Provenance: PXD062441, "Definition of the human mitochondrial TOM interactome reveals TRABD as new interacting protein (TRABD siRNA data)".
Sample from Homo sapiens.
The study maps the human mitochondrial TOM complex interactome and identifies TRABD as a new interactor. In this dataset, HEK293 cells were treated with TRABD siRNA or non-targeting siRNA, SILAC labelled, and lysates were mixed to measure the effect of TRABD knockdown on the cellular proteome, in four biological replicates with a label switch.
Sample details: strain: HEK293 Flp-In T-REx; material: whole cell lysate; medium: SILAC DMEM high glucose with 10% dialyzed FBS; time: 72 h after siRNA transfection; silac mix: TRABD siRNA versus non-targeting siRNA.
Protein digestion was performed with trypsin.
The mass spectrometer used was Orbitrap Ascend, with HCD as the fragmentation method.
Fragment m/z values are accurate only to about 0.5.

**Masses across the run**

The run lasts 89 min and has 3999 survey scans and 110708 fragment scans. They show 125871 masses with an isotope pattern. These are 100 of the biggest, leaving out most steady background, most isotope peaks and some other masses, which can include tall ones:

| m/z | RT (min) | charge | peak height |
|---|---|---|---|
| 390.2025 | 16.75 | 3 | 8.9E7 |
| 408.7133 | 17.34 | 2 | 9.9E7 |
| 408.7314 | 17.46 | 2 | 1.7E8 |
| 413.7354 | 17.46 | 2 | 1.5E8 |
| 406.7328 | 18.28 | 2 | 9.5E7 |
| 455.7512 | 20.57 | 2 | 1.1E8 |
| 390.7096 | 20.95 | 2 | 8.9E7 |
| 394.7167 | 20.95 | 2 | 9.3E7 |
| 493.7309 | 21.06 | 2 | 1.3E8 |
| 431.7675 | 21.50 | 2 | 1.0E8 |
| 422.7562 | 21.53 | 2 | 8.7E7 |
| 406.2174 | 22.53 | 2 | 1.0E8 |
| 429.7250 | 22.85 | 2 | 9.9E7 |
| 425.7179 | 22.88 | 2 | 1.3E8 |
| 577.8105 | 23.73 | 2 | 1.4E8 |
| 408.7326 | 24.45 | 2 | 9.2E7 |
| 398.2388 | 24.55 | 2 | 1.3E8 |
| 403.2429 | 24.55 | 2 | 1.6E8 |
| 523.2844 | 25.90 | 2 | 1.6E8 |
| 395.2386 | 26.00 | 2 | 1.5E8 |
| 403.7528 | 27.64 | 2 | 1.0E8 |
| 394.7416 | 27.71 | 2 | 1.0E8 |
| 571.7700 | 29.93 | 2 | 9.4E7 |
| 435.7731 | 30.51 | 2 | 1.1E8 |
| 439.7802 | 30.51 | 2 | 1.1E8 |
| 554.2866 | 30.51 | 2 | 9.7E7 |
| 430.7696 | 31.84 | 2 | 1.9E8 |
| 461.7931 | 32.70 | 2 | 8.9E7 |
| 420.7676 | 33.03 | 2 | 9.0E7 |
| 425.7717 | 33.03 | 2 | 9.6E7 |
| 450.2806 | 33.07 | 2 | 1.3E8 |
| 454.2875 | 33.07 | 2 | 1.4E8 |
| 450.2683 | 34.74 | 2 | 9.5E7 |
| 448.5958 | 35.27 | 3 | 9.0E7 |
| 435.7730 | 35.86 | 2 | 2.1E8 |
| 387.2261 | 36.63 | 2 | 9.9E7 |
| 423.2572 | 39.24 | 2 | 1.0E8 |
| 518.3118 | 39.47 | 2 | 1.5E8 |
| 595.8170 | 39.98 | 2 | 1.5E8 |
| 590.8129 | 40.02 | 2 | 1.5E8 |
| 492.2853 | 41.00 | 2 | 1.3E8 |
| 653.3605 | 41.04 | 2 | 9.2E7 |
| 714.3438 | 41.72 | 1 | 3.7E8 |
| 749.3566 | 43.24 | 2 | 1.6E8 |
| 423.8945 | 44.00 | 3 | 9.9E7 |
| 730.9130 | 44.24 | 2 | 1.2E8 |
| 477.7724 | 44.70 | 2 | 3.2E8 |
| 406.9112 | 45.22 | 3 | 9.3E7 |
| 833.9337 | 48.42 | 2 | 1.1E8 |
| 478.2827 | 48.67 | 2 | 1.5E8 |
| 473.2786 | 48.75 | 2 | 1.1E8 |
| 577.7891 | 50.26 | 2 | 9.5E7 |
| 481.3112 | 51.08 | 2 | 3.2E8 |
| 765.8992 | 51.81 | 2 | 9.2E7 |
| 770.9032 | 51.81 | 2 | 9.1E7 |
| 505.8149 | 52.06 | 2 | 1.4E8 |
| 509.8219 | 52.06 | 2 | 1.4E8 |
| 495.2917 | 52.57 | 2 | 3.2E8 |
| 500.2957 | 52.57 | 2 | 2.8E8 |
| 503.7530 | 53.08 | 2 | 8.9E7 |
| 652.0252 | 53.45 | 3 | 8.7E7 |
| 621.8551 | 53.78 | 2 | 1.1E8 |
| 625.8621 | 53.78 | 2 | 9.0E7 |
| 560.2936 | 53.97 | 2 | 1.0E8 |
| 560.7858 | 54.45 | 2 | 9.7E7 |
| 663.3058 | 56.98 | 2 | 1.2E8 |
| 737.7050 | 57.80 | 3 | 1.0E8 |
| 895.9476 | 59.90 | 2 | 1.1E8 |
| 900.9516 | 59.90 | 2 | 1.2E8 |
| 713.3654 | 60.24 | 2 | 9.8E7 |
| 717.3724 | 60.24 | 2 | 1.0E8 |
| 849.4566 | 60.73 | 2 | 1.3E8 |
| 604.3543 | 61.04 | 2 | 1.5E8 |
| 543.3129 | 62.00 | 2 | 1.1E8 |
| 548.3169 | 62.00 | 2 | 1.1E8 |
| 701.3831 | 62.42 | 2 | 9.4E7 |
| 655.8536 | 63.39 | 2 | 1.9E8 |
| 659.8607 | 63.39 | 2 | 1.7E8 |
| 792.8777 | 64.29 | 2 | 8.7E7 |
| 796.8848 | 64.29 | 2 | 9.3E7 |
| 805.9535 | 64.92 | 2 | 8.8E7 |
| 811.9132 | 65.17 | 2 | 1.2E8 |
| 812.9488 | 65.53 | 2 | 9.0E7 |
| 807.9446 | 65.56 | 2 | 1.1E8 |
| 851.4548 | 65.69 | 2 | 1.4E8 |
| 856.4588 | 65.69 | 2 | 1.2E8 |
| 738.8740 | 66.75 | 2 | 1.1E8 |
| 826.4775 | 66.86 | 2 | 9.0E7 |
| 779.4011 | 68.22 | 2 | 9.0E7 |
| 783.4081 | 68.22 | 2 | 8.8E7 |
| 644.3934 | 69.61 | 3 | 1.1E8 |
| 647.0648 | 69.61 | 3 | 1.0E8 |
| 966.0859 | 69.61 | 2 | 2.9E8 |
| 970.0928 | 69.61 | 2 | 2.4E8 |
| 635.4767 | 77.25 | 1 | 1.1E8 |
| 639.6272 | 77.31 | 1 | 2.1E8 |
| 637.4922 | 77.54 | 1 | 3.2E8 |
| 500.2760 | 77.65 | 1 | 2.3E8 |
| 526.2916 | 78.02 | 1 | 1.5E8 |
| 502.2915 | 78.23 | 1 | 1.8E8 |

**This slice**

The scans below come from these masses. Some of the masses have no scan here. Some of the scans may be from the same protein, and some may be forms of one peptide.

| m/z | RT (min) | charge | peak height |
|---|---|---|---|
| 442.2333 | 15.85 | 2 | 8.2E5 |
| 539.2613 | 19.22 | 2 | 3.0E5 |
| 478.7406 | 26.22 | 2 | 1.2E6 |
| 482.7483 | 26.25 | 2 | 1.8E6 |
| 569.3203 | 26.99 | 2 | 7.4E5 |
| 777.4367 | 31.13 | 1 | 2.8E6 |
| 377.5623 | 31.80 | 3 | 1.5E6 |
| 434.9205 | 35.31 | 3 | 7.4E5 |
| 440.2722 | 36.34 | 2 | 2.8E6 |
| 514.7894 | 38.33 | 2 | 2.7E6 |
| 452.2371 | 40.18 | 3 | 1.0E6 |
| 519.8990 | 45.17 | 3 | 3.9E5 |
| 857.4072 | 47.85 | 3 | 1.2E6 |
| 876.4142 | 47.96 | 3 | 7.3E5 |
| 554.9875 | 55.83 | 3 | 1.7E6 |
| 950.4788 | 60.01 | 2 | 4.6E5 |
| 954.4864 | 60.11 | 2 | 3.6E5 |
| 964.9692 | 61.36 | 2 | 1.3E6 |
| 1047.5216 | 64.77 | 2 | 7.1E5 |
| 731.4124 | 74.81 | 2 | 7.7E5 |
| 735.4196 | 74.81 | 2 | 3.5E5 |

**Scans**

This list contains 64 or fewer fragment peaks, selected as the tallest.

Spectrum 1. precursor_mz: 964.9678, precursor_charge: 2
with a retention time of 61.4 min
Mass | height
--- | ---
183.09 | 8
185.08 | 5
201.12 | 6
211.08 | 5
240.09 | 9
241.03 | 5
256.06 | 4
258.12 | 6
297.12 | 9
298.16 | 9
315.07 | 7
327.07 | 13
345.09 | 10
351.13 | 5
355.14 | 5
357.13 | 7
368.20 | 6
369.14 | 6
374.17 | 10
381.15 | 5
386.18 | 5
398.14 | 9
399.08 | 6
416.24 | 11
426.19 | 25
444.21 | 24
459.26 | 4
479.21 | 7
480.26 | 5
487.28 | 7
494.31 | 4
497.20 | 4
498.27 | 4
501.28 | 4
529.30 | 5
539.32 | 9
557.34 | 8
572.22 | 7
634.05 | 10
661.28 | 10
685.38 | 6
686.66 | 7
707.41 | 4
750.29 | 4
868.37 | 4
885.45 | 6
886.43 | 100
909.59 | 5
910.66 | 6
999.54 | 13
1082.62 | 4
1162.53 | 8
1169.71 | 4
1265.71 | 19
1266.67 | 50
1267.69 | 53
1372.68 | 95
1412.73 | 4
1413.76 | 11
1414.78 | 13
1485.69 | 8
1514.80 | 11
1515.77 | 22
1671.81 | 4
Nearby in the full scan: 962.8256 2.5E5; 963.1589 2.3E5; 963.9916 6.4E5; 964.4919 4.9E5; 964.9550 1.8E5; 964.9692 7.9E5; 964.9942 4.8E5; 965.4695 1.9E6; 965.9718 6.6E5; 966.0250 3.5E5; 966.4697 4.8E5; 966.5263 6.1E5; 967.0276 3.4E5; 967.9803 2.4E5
Assignment: AGDTVIPLYIPQC[+57.0215]GEC[+57.0215]K[+8.0142] (confidence 98%)
Labelled peaks: 297.12 -> y2-H2O+, 315.07 -> y2+, 327.07 -> b4-H2O+, 345.09 -> b4+, 416.24 -> a5+, 426.19 -> b5-H2O+ or y3-H2O+, 444.21 -> y3+ or b5+, 501.28 -> y4+, 529.30 -> a6+, 539.32 -> b6-H2O+, 557.34 -> b6+, 661.28 -> y5+, 868.37 -> y7-H2O+, 886.43 -> y7+, 999.54 -> y8+, 1162.53 -> y9+, 1372.68 -> y11+, 1485.69 -> y12+ or b14+

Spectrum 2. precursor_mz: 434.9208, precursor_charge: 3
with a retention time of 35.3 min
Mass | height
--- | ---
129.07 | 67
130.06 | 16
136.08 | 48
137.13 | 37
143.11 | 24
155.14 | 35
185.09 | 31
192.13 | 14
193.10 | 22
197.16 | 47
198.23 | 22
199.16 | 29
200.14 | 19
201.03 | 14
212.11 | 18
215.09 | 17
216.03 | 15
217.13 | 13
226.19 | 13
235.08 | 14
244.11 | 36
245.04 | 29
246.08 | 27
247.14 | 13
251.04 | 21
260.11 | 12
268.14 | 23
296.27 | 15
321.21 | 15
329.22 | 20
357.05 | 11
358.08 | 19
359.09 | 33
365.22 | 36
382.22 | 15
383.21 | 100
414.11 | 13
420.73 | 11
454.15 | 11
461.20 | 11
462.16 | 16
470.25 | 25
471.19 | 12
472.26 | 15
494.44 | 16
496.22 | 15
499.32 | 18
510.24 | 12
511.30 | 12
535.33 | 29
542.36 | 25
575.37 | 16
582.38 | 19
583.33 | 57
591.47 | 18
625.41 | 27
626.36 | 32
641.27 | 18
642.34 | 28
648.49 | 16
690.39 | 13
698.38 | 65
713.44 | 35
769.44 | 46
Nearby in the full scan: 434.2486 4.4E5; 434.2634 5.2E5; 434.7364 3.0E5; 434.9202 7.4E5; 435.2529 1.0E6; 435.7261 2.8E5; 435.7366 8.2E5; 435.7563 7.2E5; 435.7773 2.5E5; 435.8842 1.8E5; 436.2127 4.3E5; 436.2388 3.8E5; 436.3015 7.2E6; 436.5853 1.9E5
Assignment: QK[+8.0142]VDLQSLPTR[+10.0083] (confidence 99%)
Labelled peaks: 185.09 -> y1+, 268.14 -> y2-H2O+, 383.21 -> y3+, 470.25 -> y8++, 496.22 -> y4+, 583.33 -> y5+

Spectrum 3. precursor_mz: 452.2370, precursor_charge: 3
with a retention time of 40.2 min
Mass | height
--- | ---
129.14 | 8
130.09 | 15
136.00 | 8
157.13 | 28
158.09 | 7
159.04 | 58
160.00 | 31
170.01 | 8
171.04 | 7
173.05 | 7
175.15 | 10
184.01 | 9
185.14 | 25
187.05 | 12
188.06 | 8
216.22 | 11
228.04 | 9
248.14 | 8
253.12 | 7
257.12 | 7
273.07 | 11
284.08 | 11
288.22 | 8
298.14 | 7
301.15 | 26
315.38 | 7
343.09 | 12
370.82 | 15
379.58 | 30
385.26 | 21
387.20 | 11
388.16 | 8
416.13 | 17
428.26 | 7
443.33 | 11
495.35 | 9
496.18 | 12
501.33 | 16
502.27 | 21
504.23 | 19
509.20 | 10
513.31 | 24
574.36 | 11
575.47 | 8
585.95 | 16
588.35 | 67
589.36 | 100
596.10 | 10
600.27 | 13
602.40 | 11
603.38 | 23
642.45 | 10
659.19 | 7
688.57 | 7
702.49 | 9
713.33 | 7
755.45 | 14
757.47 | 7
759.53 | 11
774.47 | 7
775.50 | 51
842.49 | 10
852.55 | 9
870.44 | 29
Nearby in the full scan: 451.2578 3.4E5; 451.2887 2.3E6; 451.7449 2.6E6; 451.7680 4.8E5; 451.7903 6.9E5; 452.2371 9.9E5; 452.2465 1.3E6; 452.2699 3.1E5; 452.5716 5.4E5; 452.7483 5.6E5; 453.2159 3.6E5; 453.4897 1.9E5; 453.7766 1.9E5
Assignment: AIYHDLEQSIR[+10.0083] (confidence 99%)
Labelled peaks: 136.00 -> imm. Y, 157.13 -> a2+, 185.14 -> y1+ or b2+, 257.12 -> y4++, 298.14 -> y2+, 385.26 -> y3+, 495.35 -> y4-H2O+ or y8-H2O++, 504.23 -> y8++, 513.31 -> y4+, 585.95 -> y9++ or b10++, 600.27 -> b5+, 642.45 -> y5+ or y10++, 713.33 -> b6+, 755.45 -> y6+, 842.49 -> b7+, 870.44 -> y7+

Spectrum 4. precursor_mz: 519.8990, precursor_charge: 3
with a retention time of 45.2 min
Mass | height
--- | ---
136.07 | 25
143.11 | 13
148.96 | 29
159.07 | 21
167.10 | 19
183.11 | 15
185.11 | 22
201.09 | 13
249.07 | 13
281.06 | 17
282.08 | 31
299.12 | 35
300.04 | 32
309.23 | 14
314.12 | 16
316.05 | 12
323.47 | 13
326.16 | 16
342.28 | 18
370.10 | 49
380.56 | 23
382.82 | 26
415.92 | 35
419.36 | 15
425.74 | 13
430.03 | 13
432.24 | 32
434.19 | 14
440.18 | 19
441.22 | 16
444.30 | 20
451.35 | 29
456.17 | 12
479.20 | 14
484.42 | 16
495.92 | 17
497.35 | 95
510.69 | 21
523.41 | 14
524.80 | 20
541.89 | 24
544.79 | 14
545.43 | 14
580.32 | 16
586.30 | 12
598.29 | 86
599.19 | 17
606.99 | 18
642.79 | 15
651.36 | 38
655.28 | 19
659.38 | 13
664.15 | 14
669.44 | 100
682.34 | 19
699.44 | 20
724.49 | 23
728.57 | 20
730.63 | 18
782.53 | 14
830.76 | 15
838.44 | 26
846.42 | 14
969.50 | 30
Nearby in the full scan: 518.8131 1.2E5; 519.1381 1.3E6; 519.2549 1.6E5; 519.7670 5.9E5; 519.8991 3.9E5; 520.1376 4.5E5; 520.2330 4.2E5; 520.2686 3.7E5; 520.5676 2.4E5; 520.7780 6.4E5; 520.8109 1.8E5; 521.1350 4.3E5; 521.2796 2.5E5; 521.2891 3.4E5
Assignment: LC[+57.0215]SDLMNC[+57.0215]LHER[+10.0083] (confidence 90%)
Labelled peaks: 185.11 -> y1+, 314.12 -> y2+, 451.35 -> y3+, 541.89 -> y8++, 642.79 -> y10++, 724.49 -> y5+, 838.44 -> y6+, 969.50 -> y7+

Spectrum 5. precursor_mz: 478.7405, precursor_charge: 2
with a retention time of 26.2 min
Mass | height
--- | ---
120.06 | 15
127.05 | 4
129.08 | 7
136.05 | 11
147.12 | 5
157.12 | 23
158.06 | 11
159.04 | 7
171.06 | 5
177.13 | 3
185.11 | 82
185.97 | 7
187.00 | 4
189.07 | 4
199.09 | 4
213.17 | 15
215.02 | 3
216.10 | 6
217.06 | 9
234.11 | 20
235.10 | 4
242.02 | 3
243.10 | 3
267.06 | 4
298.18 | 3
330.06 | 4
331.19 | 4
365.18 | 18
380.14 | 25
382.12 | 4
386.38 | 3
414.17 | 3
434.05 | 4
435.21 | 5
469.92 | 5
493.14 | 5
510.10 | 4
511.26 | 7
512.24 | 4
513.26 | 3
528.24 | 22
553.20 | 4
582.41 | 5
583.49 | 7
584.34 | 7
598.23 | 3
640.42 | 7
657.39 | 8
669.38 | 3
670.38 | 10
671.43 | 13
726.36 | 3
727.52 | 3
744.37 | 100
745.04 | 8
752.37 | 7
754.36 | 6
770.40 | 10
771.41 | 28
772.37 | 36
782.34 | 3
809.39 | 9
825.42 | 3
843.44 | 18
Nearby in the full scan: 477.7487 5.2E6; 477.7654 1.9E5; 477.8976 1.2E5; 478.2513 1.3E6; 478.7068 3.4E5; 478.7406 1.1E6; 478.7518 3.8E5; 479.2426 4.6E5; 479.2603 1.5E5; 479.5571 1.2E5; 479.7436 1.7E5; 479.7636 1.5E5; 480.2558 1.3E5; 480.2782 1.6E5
Assignment: LVSEYMSK (confidence 99%)
Labelled peaks: 129.08 -> y1-H2O+, 136.05 -> imm. Y, 147.12 -> y1+, 185.11 -> a2+, 213.17 -> b2+, 216.10 -> y2-H2O+, 217.06 -> y2-NH3+, 234.11 -> y2+, 365.18 -> y3+, 511.26 -> y4-NH3+, 528.24 -> y4+, 657.39 -> y5+, 726.36 -> y6-H2O+, 744.37 -> y6+, 782.34 -> a7+, 825.42 -> y7-H2O+, 843.44 -> y7+

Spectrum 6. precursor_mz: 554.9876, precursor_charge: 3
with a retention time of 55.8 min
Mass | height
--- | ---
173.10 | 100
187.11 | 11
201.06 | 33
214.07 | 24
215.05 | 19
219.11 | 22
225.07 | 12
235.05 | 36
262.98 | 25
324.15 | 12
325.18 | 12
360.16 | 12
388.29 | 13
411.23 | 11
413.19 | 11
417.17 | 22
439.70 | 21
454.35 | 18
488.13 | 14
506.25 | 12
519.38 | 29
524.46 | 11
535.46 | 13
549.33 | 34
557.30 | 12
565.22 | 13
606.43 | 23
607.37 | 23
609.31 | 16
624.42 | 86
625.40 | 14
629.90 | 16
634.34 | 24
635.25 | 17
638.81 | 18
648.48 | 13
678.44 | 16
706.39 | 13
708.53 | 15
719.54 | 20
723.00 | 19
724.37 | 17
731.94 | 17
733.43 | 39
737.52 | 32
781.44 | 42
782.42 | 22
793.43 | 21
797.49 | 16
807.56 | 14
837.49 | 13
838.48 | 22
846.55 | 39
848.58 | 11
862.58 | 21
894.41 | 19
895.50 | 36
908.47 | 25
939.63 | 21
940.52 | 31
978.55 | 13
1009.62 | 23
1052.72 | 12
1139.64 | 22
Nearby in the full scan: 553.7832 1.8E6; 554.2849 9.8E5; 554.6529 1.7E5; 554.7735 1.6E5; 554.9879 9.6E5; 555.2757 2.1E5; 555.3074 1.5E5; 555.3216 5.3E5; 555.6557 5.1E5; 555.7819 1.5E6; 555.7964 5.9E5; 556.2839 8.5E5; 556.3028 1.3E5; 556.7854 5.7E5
Assignment: TVVSHSLTTLGLEVAK[+8.0142] (confidence 99%)
Labelled peaks: 173.10 -> a2+, 201.06 -> b2+, 325.18 -> y3+, 413.19 -> b8++, 454.35 -> y4+, 506.25 -> b5-H2O+, 624.42 -> y6+, 625.40 -> y6+ M+1, 638.81 -> y12++, 706.39 -> b7-H2O+, 719.54 -> b14++, 724.37 -> b7+, 731.94 -> y14++, 737.52 -> y7+, 781.44 -> y15++, 838.48 -> y8+, 908.47 -> b9-H2O+, 939.63 -> y9+, 1052.72 -> y10+, 1139.64 -> y11+

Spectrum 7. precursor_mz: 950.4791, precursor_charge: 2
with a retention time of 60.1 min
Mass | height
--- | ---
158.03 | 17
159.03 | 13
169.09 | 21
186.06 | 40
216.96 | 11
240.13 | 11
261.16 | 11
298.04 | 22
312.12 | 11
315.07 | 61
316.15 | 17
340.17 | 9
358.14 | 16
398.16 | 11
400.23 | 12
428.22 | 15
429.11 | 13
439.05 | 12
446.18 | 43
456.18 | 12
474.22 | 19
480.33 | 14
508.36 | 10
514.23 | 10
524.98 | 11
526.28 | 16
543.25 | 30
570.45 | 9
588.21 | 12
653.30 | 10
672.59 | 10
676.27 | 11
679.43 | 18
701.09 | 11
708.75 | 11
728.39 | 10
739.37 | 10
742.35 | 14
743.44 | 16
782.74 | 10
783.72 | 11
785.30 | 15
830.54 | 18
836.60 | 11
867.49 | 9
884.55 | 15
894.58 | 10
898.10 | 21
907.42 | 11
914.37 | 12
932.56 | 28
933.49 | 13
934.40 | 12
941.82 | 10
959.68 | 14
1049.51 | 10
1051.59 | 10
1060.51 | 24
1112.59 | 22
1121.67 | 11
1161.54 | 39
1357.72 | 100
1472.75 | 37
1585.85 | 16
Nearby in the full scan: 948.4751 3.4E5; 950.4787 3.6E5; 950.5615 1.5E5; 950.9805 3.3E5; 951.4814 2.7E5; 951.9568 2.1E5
Assignment: NAELDPVTTEEQVLDVK (confidence 99%)
Labelled peaks: 158.03 -> a2+, 169.09 -> b2-NH3+, 186.06 -> b2+, 298.04 -> b3-NH3+, 315.07 -> b3+, 400.23 -> a4+, 428.22 -> b4+, 474.22 -> y4+, 480.33 -> y8++, 526.28 -> b5-NH3+, 543.25 -> b5+, 679.43 -> y12++, 739.37 -> b7+, 830.54 -> y7+, 1060.51 -> y9+, 1161.54 -> y10+, 1357.72 -> y12+, 1472.75 -> y13+, 1585.85 -> y14+

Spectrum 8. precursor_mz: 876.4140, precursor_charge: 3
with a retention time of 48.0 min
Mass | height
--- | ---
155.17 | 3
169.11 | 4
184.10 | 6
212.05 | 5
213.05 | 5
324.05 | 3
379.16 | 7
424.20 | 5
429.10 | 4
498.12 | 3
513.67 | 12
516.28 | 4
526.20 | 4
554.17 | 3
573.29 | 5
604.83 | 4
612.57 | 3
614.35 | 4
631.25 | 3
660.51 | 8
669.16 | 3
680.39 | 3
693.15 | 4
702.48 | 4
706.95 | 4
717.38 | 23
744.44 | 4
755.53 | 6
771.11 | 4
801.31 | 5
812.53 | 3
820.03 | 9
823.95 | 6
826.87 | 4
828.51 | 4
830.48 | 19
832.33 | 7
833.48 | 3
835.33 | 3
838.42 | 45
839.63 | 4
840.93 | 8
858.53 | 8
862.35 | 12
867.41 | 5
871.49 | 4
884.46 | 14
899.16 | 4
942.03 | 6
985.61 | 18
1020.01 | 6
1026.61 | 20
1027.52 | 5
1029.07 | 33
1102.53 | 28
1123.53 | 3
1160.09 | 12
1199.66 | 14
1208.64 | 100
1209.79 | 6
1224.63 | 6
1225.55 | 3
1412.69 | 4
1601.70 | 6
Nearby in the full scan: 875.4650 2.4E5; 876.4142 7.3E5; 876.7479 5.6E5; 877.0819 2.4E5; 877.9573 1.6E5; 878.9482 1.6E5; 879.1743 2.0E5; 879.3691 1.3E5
Assignment: [+57.0215]-GPPDFSSDEEREPTPVLGSGAAAAGR (confidence 65%); else anything else (confidence 35%)
Labelled peaks: 184.10 -> a2+, 212.05 -> b2+, 424.20 -> b4+, 513.67 -> y12++, 516.28 -> y6+, 573.29 -> y7+, 660.51 -> y8+, 702.48 -> b12++, 717.38 -> y9+, 755.53 -> y16++, 801.31 -> b14++, 812.53 -> y10-H2O+, 820.03 -> y17++, 830.48 -> y10+, 838.42 -> y25+++, 840.93 -> b15-H2O++, 884.46 -> y18++, 942.03 -> y19++, 985.61 -> y20++, 1026.61 -> y12+, 1027.52 -> y12+ M+1, 1029.07 -> y21++, 1102.53 -> y22++, 1160.09 -> y23++, 1199.66 -> y24-H2O++, 1208.64 -> y24++, 1224.63 -> y14+, 1225.55 -> y14+ M+1, 1601.70 -> b14+

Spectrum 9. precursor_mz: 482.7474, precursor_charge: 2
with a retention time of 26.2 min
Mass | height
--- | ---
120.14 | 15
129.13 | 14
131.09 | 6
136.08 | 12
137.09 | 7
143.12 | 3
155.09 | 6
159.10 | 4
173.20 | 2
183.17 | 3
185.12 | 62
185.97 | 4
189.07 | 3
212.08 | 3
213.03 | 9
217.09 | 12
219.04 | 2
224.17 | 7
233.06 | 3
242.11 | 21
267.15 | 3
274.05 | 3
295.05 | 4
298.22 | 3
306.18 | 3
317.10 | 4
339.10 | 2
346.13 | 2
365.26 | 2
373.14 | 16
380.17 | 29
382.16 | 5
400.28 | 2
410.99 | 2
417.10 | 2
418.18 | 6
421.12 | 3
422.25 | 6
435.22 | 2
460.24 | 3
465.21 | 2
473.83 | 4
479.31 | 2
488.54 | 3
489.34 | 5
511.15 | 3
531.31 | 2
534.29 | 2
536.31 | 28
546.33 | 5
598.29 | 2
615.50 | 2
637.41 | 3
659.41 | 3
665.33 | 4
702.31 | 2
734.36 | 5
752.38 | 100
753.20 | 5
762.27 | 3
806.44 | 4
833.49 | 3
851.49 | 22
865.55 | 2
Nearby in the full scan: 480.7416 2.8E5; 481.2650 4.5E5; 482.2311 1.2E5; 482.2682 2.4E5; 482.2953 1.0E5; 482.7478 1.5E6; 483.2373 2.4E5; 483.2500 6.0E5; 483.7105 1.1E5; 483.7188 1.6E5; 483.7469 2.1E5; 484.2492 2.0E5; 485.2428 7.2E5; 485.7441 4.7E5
Against scan 5, the neutral mass is about 8.01 Da heavier. Shared peaks include scan 5's b2+. Shifted by that mass: that scan's y1+ to 155.09, y2+ to 242.11, y3+ to 373.14, y4+ to 536.31, y5+ to 665.33.
Assignment: LVSEYMSK[+8.0142] (confidence 99%)
Labelled peaks: 136.08 -> imm. Y, 155.09 -> y1+, 185.12 -> a2+, 213.03 -> b2+, 224.17 -> y2-H2O+, 242.11 -> y2+, 373.14 -> y3+, 536.31 -> y4+, 665.33 -> y5+, 734.36 -> y6-H2O+, 752.38 -> y6+, 753.20 -> y6+ M+1, 851.49 -> y7+

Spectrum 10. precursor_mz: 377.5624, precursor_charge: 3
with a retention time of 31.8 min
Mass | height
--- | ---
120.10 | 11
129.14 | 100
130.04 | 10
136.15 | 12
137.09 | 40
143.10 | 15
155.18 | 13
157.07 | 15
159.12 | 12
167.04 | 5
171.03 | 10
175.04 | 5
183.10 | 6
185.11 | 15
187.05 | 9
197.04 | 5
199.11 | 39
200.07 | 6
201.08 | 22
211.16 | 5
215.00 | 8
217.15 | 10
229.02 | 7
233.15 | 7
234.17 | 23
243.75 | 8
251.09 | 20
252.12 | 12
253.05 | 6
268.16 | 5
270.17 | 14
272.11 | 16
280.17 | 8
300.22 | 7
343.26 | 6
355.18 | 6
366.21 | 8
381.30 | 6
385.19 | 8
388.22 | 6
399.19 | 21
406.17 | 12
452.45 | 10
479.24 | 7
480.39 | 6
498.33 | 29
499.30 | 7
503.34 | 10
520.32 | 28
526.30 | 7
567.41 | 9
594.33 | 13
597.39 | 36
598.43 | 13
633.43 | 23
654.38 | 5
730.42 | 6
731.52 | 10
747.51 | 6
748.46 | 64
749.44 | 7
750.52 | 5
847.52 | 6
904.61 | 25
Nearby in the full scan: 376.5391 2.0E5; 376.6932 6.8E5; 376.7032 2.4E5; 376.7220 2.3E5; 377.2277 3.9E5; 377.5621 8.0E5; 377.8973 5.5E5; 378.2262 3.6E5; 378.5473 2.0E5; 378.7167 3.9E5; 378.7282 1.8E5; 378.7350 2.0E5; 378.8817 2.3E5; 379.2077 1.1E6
Assignment: IIGVDINK[+8.0142]DK[+8.0142] (confidence 99%)
Labelled peaks: 137.09 -> y1-H2O+, 155.18 -> y1+, 199.11 -> a2+, 270.17 -> y2+, 388.22 -> y3-H2O+, 406.17 -> y3+, 498.33 -> b5+, 499.30 -> b5+ M+1, 503.34 -> y4-NH3+, 520.32 -> y4+, 633.43 -> y5+, 730.42 -> y6-H2O+, 748.46 -> y6+, 749.44 -> y6+ M+1, 847.52 -> y7+, 904.61 -> y8+

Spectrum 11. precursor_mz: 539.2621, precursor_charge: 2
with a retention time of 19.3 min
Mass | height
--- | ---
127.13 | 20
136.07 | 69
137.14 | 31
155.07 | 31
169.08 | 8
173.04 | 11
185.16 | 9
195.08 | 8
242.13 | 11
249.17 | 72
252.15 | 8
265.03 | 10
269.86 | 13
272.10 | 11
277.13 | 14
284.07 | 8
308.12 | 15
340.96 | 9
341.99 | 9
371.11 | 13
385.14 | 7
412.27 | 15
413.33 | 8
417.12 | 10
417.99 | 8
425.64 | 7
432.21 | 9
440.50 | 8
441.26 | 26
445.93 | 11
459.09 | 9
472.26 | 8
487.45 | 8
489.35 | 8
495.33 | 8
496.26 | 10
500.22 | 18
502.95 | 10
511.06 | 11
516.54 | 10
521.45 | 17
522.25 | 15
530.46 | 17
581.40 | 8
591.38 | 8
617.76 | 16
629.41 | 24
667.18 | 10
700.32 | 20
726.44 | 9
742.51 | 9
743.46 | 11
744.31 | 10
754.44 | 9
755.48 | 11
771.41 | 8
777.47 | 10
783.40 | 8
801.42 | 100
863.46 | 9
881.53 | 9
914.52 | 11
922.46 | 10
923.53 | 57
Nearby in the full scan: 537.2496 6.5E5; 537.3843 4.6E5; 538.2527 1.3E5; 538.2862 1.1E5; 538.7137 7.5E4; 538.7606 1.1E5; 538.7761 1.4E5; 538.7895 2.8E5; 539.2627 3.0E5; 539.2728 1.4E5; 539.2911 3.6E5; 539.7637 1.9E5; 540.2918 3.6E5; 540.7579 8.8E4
Assignment: YLTAEETDK[+8.0142] (confidence 99%)
Labelled peaks: 155.07 -> y1+, 249.17 -> a2+, 252.15 -> y2-H2O+, 277.13 -> b2+, 371.11 -> y3+, 500.22 -> y4+, 530.46 -> prec-H2O++, 629.41 -> y5+, 700.32 -> y6+, 801.42 -> y7+, 914.52 -> y8+, 923.53 -> b8+

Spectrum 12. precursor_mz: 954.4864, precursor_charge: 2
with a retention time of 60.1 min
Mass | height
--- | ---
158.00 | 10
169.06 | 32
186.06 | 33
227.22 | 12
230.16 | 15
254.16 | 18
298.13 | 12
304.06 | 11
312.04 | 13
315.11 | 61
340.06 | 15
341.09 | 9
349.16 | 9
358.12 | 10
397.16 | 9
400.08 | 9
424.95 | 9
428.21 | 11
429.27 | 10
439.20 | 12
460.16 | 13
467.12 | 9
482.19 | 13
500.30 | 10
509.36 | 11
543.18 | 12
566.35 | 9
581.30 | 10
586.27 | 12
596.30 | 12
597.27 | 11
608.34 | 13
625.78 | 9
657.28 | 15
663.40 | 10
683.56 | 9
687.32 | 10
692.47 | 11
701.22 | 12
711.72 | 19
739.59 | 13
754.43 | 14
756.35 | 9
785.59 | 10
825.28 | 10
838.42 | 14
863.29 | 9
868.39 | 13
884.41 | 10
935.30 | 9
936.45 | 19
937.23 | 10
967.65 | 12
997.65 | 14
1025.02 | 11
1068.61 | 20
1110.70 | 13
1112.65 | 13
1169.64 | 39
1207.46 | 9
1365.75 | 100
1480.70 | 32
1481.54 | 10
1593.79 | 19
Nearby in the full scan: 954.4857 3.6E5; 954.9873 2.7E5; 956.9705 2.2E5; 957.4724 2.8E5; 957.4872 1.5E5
Relative to scan 7, this peptide measures about 8.01 Da heavier. The peaks in common include that scan's b2+, b3+, b4+ and b5+. Shifted by that mass: scan 7's y4+ to 482.19, y7+ to 838.42, y9+ to 1068.61, y10+ to 1169.64, y12+ to 1365.75.
Assignment: NAELDPVTTEEQVLDVK[+8.0142] (confidence 99%)
Labelled peaks: 158.00 -> a2+, 169.06 -> b2-NH3+, 186.06 -> b2+, 254.16 -> y2+, 298.13 -> b3-NH3+, 315.11 -> b3+, 428.21 -> b4+, 482.19 -> y4+, 543.18 -> b5+, 581.30 -> y5+, 683.56 -> y12++, 692.47 -> y6-NH3+, 838.42 -> y7+, 1068.61 -> y9+, 1169.64 -> y10+, 1365.75 -> y12+, 1480.70 -> y13+, 1481.54 -> y13+ M+1, 1593.79 -> y14+

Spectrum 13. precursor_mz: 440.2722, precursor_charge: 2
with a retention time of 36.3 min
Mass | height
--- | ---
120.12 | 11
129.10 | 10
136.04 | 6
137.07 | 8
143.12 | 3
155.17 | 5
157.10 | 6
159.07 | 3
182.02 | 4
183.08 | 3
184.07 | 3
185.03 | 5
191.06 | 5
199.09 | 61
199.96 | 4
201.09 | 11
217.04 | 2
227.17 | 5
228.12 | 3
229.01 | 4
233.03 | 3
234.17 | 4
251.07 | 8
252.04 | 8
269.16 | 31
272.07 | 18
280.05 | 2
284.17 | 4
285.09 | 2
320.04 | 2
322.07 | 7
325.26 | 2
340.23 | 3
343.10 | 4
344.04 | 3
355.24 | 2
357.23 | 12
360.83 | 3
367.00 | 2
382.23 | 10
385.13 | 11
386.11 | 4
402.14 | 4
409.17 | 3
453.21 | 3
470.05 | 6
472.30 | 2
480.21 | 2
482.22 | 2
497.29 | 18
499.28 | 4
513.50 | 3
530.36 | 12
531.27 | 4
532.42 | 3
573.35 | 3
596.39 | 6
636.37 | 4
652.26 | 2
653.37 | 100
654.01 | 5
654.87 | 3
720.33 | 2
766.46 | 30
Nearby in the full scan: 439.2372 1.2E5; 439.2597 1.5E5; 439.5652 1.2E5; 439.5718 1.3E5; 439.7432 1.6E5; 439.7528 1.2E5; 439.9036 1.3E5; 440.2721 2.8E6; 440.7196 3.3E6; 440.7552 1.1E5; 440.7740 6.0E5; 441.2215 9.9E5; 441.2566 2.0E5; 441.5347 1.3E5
Compared with scan 10, this peptide measures about 251.14 Da lighter. The peaks in common include that scan's y1+. Shifted by that mass: scan 10's y4+ to 269.16 (y2+ here), y5+ to 382.23 (y3+ here), y6+ to 497.29 (y4+ here), y7+ to 596.39 (y5+ here), y8+ to 653.37 (y6+ here).
Assignment: IIGVDINK[+8.0142] (confidence 99%)
Labelled peaks: 137.07 -> y1-H2O+, 155.17 -> y1+, 199.09 -> a2+, 227.17 -> b2+, 252.04 -> y2-NH3+, 269.16 -> y2+, 284.17 -> b3+, 382.23 -> y3+, 497.29 -> y4+, 596.39 -> y5+, 636.37 -> y6-NH3+, 653.37 -> y6+, 766.46 -> y7+

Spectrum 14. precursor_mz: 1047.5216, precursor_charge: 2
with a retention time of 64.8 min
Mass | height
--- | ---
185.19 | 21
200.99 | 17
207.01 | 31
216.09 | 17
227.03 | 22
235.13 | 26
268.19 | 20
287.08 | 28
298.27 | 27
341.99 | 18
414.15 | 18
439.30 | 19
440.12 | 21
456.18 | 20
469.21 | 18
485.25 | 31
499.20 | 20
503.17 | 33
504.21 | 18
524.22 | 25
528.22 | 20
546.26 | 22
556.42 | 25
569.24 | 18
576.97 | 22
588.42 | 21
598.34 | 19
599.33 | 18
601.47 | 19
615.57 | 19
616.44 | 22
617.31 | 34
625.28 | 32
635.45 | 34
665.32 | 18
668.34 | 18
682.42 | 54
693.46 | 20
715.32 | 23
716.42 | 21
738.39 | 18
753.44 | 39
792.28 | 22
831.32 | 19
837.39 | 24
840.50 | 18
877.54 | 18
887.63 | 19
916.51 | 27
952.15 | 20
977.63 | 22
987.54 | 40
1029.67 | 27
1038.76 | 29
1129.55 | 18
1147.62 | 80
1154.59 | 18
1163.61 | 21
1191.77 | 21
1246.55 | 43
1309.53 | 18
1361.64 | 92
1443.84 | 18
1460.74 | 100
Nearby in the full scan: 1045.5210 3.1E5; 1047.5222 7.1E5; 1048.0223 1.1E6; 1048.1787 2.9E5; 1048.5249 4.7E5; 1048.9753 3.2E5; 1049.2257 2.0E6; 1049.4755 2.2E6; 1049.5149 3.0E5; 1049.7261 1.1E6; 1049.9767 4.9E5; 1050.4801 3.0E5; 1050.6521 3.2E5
Assignment: SFANTLVDVC[+57.0215]AYAGSGNVLK[+8.0142] (confidence 99%)
Labelled peaks: 207.01 -> a2+, 235.13 -> b2+, 268.19 -> y2+, 485.25 -> y10-H2O++, 503.17 -> b5-H2O+, 617.31 -> b6-NH3+, 625.28 -> y6+, 665.32 -> y7-NH3+, 682.42 -> y7+, 715.32 -> b7-H2O+, 753.44 -> y8+, 831.32 -> b8-NH3+, 916.51 -> y9+, 987.54 -> y10+, 1038.76 -> prec-H2O++, 1129.55 -> y11-H2O+, 1147.62 -> y11+, 1246.55 -> y12+, 1361.64 -> y13+, 1460.74 -> y14+

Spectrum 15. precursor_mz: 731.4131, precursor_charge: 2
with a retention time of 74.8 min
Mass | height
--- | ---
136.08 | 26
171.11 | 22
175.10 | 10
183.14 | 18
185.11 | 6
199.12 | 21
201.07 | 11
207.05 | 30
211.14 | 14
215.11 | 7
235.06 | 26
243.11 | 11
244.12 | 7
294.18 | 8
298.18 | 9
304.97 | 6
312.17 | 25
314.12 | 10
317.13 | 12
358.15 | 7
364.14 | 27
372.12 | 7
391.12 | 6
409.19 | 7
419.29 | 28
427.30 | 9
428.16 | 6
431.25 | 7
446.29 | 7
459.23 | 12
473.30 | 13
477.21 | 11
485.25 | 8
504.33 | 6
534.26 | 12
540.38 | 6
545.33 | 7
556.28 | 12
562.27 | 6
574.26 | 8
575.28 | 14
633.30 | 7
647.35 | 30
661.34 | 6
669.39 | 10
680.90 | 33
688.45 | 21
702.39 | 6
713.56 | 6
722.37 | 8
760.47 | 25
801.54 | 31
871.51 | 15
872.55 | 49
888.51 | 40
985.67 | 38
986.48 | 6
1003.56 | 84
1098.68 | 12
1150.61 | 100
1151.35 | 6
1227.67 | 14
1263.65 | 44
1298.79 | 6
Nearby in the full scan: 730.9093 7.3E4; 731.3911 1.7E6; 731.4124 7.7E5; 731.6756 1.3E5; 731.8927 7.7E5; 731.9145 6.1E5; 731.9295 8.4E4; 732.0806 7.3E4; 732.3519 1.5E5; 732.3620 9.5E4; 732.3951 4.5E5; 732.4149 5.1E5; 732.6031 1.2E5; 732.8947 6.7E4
Assignment: YAELLAIIEELGK (confidence 99%)
Labelled peaks: 207.05 -> a2+, 235.06 -> b2+, 317.13 -> y3+, 364.14 -> b3+, 446.29 -> y4+, 459.23 -> b4-H2O+, 477.21 -> b4+, 562.27 -> a5+, 575.28 -> y5+, 633.30 -> a6+, 661.34 -> b6+, 688.45 -> y6+, 722.37 -> prec-H2O++, 801.54 -> y7+, 872.55 -> y8+, 985.67 -> y9+, 986.48 -> y9+ M+1, 1098.68 -> y10+, 1227.67 -> y11+, 1298.79 -> y12+

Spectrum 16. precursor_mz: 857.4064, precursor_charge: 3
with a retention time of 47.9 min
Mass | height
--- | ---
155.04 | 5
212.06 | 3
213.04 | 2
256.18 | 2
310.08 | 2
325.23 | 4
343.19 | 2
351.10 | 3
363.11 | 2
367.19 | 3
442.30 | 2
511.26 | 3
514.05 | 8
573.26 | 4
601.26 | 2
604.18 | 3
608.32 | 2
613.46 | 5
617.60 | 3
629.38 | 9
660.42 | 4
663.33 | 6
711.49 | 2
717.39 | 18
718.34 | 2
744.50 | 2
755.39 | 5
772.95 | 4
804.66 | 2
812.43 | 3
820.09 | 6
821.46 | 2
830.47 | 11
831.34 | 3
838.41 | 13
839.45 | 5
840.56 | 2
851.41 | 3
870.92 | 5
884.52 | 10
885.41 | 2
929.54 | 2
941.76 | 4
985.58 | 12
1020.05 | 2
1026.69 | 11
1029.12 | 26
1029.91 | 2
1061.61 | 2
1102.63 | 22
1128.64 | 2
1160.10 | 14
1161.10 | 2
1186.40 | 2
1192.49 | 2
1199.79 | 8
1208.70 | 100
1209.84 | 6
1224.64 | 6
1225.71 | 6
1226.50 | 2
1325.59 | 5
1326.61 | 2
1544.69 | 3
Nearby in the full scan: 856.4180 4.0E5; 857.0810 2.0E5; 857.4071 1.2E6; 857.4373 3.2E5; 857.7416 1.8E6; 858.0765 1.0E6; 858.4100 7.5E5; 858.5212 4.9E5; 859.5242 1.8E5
Assignment: GPPDFSSDEEREPTPVLGSGAAAAGR (confidence 99%)
Labelled peaks: 155.04 -> b2+, 367.19 -> b4+, 601.26 -> b6+, 660.42 -> y8+, 717.39 -> y9+, 718.34 -> y9+ M+1, 755.39 -> y16++, 772.95 -> b14++, 820.09 -> y17++, 821.46 -> b15++, 830.47 -> y10+, 831.34 -> y10+ M+1, 838.41 -> y25+++, 870.92 -> b16++, 884.52 -> y18++, 929.54 -> y11+, 985.58 -> y20++, 1026.69 -> y12+, 1029.12 -> y21++, 1061.61 -> b10+, 1102.63 -> y22++, 1160.10 -> y23++, 1199.79 -> y24-H2O++, 1208.70 -> y24++, 1224.64 -> y14+, 1225.71 -> y14+ M+1, 1544.69 -> b14+

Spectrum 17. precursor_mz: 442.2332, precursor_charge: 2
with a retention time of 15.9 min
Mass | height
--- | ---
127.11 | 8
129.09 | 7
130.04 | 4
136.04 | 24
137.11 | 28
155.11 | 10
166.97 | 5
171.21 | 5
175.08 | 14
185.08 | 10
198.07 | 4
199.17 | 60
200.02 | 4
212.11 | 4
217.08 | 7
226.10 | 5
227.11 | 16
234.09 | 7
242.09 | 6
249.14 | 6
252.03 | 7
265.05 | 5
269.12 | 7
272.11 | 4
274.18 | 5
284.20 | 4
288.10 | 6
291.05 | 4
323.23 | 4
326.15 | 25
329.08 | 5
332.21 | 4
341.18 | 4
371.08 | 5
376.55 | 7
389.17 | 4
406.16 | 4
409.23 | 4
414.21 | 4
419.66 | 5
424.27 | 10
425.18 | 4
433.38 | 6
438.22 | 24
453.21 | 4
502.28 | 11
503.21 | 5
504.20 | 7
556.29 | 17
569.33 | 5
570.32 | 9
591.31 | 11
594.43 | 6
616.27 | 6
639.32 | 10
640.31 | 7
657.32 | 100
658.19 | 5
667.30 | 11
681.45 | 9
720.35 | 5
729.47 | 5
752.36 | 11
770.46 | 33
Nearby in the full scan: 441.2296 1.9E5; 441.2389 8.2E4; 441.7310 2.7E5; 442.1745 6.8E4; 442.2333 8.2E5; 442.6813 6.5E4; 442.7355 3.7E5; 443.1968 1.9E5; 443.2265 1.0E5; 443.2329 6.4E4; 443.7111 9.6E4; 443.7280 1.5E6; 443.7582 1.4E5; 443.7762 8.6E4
Assignment: LLTDDGNK[+8.0142] (confidence 99%)
Labelled peaks: 137.11 -> y1-H2O+, 155.11 -> y1+, 199.17 -> a2+, 227.11 -> b2+, 269.12 -> y2+, 326.15 -> y3+, 424.27 -> y4-NH3+, 556.29 -> y5+, 639.32 -> y6-H2O+, 657.32 -> y6+, 658.19 -> y6+ M+1, 729.47 -> b7+, 752.36 -> y7-H2O+, 770.46 -> y7+

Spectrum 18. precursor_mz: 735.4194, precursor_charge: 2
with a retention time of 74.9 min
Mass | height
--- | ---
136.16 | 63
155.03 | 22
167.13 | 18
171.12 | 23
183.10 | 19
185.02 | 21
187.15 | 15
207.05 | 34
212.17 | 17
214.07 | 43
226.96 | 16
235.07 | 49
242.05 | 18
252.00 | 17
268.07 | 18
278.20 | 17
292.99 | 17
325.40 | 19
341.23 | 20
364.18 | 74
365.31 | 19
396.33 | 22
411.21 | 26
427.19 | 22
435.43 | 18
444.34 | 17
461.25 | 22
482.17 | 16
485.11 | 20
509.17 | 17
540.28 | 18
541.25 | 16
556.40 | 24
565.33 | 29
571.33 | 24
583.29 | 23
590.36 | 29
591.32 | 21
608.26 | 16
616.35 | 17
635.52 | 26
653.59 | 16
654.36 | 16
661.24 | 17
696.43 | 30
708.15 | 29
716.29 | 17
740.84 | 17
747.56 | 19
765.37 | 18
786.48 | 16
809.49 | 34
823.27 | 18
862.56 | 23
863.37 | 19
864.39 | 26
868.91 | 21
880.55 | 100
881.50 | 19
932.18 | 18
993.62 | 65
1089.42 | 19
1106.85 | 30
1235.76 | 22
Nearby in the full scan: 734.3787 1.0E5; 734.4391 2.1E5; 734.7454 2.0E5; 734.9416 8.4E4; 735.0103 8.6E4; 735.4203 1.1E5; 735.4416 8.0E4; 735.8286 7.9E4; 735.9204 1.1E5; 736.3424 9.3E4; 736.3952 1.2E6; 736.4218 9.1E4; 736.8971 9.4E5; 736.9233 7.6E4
Relative to scan 15, the neutral mass is about 8.01 Da heavier. Recurring here: scan 15's b2+, b3+ and b6+. Shifted by that mass: that scan's y3+ to 325.40, y5+ to 583.29, y6+ to 696.43, y7+ to 809.49, y8+ to 880.55.
Assignment: YAELLAIIEELGK[+8.0142] (confidence 99%)
Labelled peaks: 155.03 -> y1+, 207.05 -> a2+, 212.17 -> y2+, 235.07 -> b2+, 325.40 -> y3+, 364.18 -> b3+, 365.31 -> b3+ M+1, 565.33 -> y5-H2O+, 583.29 -> y5+, 590.36 -> b5+, 661.24 -> b6+, 696.43 -> y6+, 809.49 -> y7+, 862.56 -> y8-H2O+, 880.55 -> y8+, 881.50 -> y8+ M+1, 993.62 -> y9+, 1106.85 -> y10+, 1235.76 -> y11+

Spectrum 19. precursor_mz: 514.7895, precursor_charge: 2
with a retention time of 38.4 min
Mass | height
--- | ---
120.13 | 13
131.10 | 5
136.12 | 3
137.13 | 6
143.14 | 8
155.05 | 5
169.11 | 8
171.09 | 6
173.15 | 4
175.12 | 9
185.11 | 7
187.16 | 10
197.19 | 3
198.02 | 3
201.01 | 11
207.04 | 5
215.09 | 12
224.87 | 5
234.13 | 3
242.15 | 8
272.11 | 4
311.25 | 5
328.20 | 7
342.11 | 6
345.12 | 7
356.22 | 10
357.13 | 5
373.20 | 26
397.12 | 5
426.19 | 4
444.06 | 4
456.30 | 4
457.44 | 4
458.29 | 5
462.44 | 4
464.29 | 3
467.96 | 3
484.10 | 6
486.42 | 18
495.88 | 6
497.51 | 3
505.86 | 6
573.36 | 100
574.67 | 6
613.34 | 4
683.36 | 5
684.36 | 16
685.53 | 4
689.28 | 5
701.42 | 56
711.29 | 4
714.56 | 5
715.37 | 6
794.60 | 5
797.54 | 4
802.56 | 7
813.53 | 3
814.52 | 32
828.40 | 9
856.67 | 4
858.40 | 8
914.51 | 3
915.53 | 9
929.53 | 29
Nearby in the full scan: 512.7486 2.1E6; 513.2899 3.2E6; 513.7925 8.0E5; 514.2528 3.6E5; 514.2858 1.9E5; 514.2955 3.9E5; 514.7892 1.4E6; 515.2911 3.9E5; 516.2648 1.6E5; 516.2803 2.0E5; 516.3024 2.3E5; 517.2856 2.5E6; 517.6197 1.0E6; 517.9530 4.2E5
Assignment: VDLQSLPTR (confidence 99%)
Labelled peaks: 175.12 -> y1+, 187.16 -> a2+, 197.19 -> b2-H2O+, 215.09 -> b2+, 328.20 -> b3+, 356.22 -> y3-NH3+, 373.20 -> y3+, 456.30 -> b4+, 486.42 -> y4+, 573.36 -> y5+, 683.36 -> y6-H2O+, 684.36 -> y6-NH3+, 685.53 -> y6-NH3+ M+1, 701.42 -> y6+, 797.54 -> y7-NH3+, 814.52 -> y7+, 929.53 -> y8+

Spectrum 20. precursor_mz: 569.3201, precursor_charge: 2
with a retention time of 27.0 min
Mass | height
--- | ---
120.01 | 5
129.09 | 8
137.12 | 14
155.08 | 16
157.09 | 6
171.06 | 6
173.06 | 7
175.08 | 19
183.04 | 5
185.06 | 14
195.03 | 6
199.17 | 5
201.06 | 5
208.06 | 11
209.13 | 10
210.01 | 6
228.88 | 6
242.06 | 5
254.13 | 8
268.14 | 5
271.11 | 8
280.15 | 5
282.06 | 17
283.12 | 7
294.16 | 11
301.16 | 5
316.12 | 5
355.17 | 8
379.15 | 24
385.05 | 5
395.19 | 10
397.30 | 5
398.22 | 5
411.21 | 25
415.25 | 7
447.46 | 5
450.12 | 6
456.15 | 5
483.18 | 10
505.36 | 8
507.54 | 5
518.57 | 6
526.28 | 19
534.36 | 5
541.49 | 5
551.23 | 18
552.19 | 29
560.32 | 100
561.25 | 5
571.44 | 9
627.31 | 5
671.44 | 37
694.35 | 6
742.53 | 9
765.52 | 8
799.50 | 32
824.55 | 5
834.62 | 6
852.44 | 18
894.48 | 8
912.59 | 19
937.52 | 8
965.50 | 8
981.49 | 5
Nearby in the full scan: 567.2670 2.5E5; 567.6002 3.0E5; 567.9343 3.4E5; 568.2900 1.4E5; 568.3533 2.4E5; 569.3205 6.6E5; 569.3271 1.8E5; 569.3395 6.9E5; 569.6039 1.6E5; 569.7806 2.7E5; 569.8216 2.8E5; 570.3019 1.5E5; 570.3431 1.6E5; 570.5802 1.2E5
Assignment: QPLGATSGASLK[+8.0142] (confidence 99%)
Labelled peaks: 137.12 -> y1-H2O+, 155.08 -> y1+, 208.06 -> b2-H2O+, 268.14 -> y2+, 355.17 -> y3+, 379.15 -> b4-NH3+, 505.36 -> y11++, 560.32 -> prec-H2O++, 671.44 -> y7+, 694.35 -> b8-H2O+, 742.53 -> y8+, 765.52 -> b9-H2O+, 799.50 -> y9+, 852.44 -> b10-H2O+, 894.48 -> y10-H2O+, 912.59 -> y10+, 965.50 -> b11-H2O+

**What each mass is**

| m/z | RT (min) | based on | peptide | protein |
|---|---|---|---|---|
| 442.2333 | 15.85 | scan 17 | LLTDDGNK[+8.0142] | PSMD2 |
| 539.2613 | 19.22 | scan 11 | YLTAEETDK[+8.0142] | NCOA5 |
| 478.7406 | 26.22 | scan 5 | LVSEYMSK | ADH5 |
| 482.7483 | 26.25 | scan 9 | LVSEYMSK[+8.0142] | ADH5 |
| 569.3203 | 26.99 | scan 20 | QPLGATSGASLK[+8.0142] | NCOA5 |
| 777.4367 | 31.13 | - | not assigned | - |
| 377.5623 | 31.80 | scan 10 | IIGVDINK[+8.0142]DK[+8.0142] | ADH5 |
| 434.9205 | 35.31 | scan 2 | QK[+8.0142]VDLQSLPTR[+10.0083] | DPY30 |
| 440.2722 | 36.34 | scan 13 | IIGVDINK[+8.0142] | ADH5 |
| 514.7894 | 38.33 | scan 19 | VDLQSLPTR | DPY30 |
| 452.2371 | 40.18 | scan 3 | AIYHDLEQSIR[+10.0083] | PACSIN2 |
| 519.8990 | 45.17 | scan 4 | LC[+57.0215]SDLMNC[+57.0215]LHER[+10.0083] | PACSIN2 |
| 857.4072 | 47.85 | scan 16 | GPPDFSSDEEREPTPVLGSGAAAAGR | TMPO |
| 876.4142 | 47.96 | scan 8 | [+57.0215]-GPPDFSSDEEREPTPVLGSGAAAAGR (uncertain) | TMPO, if the peptide is right |
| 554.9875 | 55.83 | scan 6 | TVVSHSLTTLGLEVAK[+8.0142] | TMPO |
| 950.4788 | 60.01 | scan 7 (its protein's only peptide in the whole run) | NAELDPVTTEEQVLDVK | MFN2 (rests on one peptide) |
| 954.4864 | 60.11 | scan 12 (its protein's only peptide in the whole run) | NAELDPVTTEEQVLDVK[+8.0142] | MFN2 (rests on one peptide) |
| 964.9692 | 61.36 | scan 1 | AGDTVIPLYIPQC[+57.0215]GEC[+57.0215]K[+8.0142] | ADH5 |
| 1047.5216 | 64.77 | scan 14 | SFANTLVDVC[+57.0215]AYAGSGNVLK[+8.0142] | PSMD2 |
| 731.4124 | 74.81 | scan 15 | YAELLAIIEELGK | CDK2AP1 |
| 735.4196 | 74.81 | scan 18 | YAELLAIIEELGK[+8.0142] | CDK2AP1 |

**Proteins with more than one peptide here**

- Scans 1, 5, 9, 10 and 13: 4 peptides of Alcohol dehydrogenase class-3 (ADH5, P11766). These scans cover residues 85-101, 219-228 and 331-338 of its 374 residues.
- Scans 2 and 19: 2 peptides of Protein dpy-30 homolog (DPY30, Q9C005). These scans cover residues 44-54 of its 99 residues.
- Scans 3 and 4: 2 peptides of Protein kinase C and casein kinase substrate in neurons protein 2 (PACSIN2, Q9UNF0). These scans cover residues 37-48 and 265-275 of its 486 residues.
- Scans 6 and 16: 2 peptides of Lamina-associated polypeptide 2, isoform alpha (TMPO, P42166). These scans cover residues 61-86 and 463-478 of its 694 residues. Scan 8 may belong here too.
- Scans 11 and 20: 2 peptides of Nuclear receptor coactivator 5 (NCOA5, Q9HCD5). These scans cover residues 354-362 and 389-400 of its 579 residues.
- Scans 14 and 17: 2 peptides of 26S proteasome non-ATPase regulatory subunit 2 (PSMD2, Q13200). These scans cover residues 390-397 and 589-608 of its 908 residues.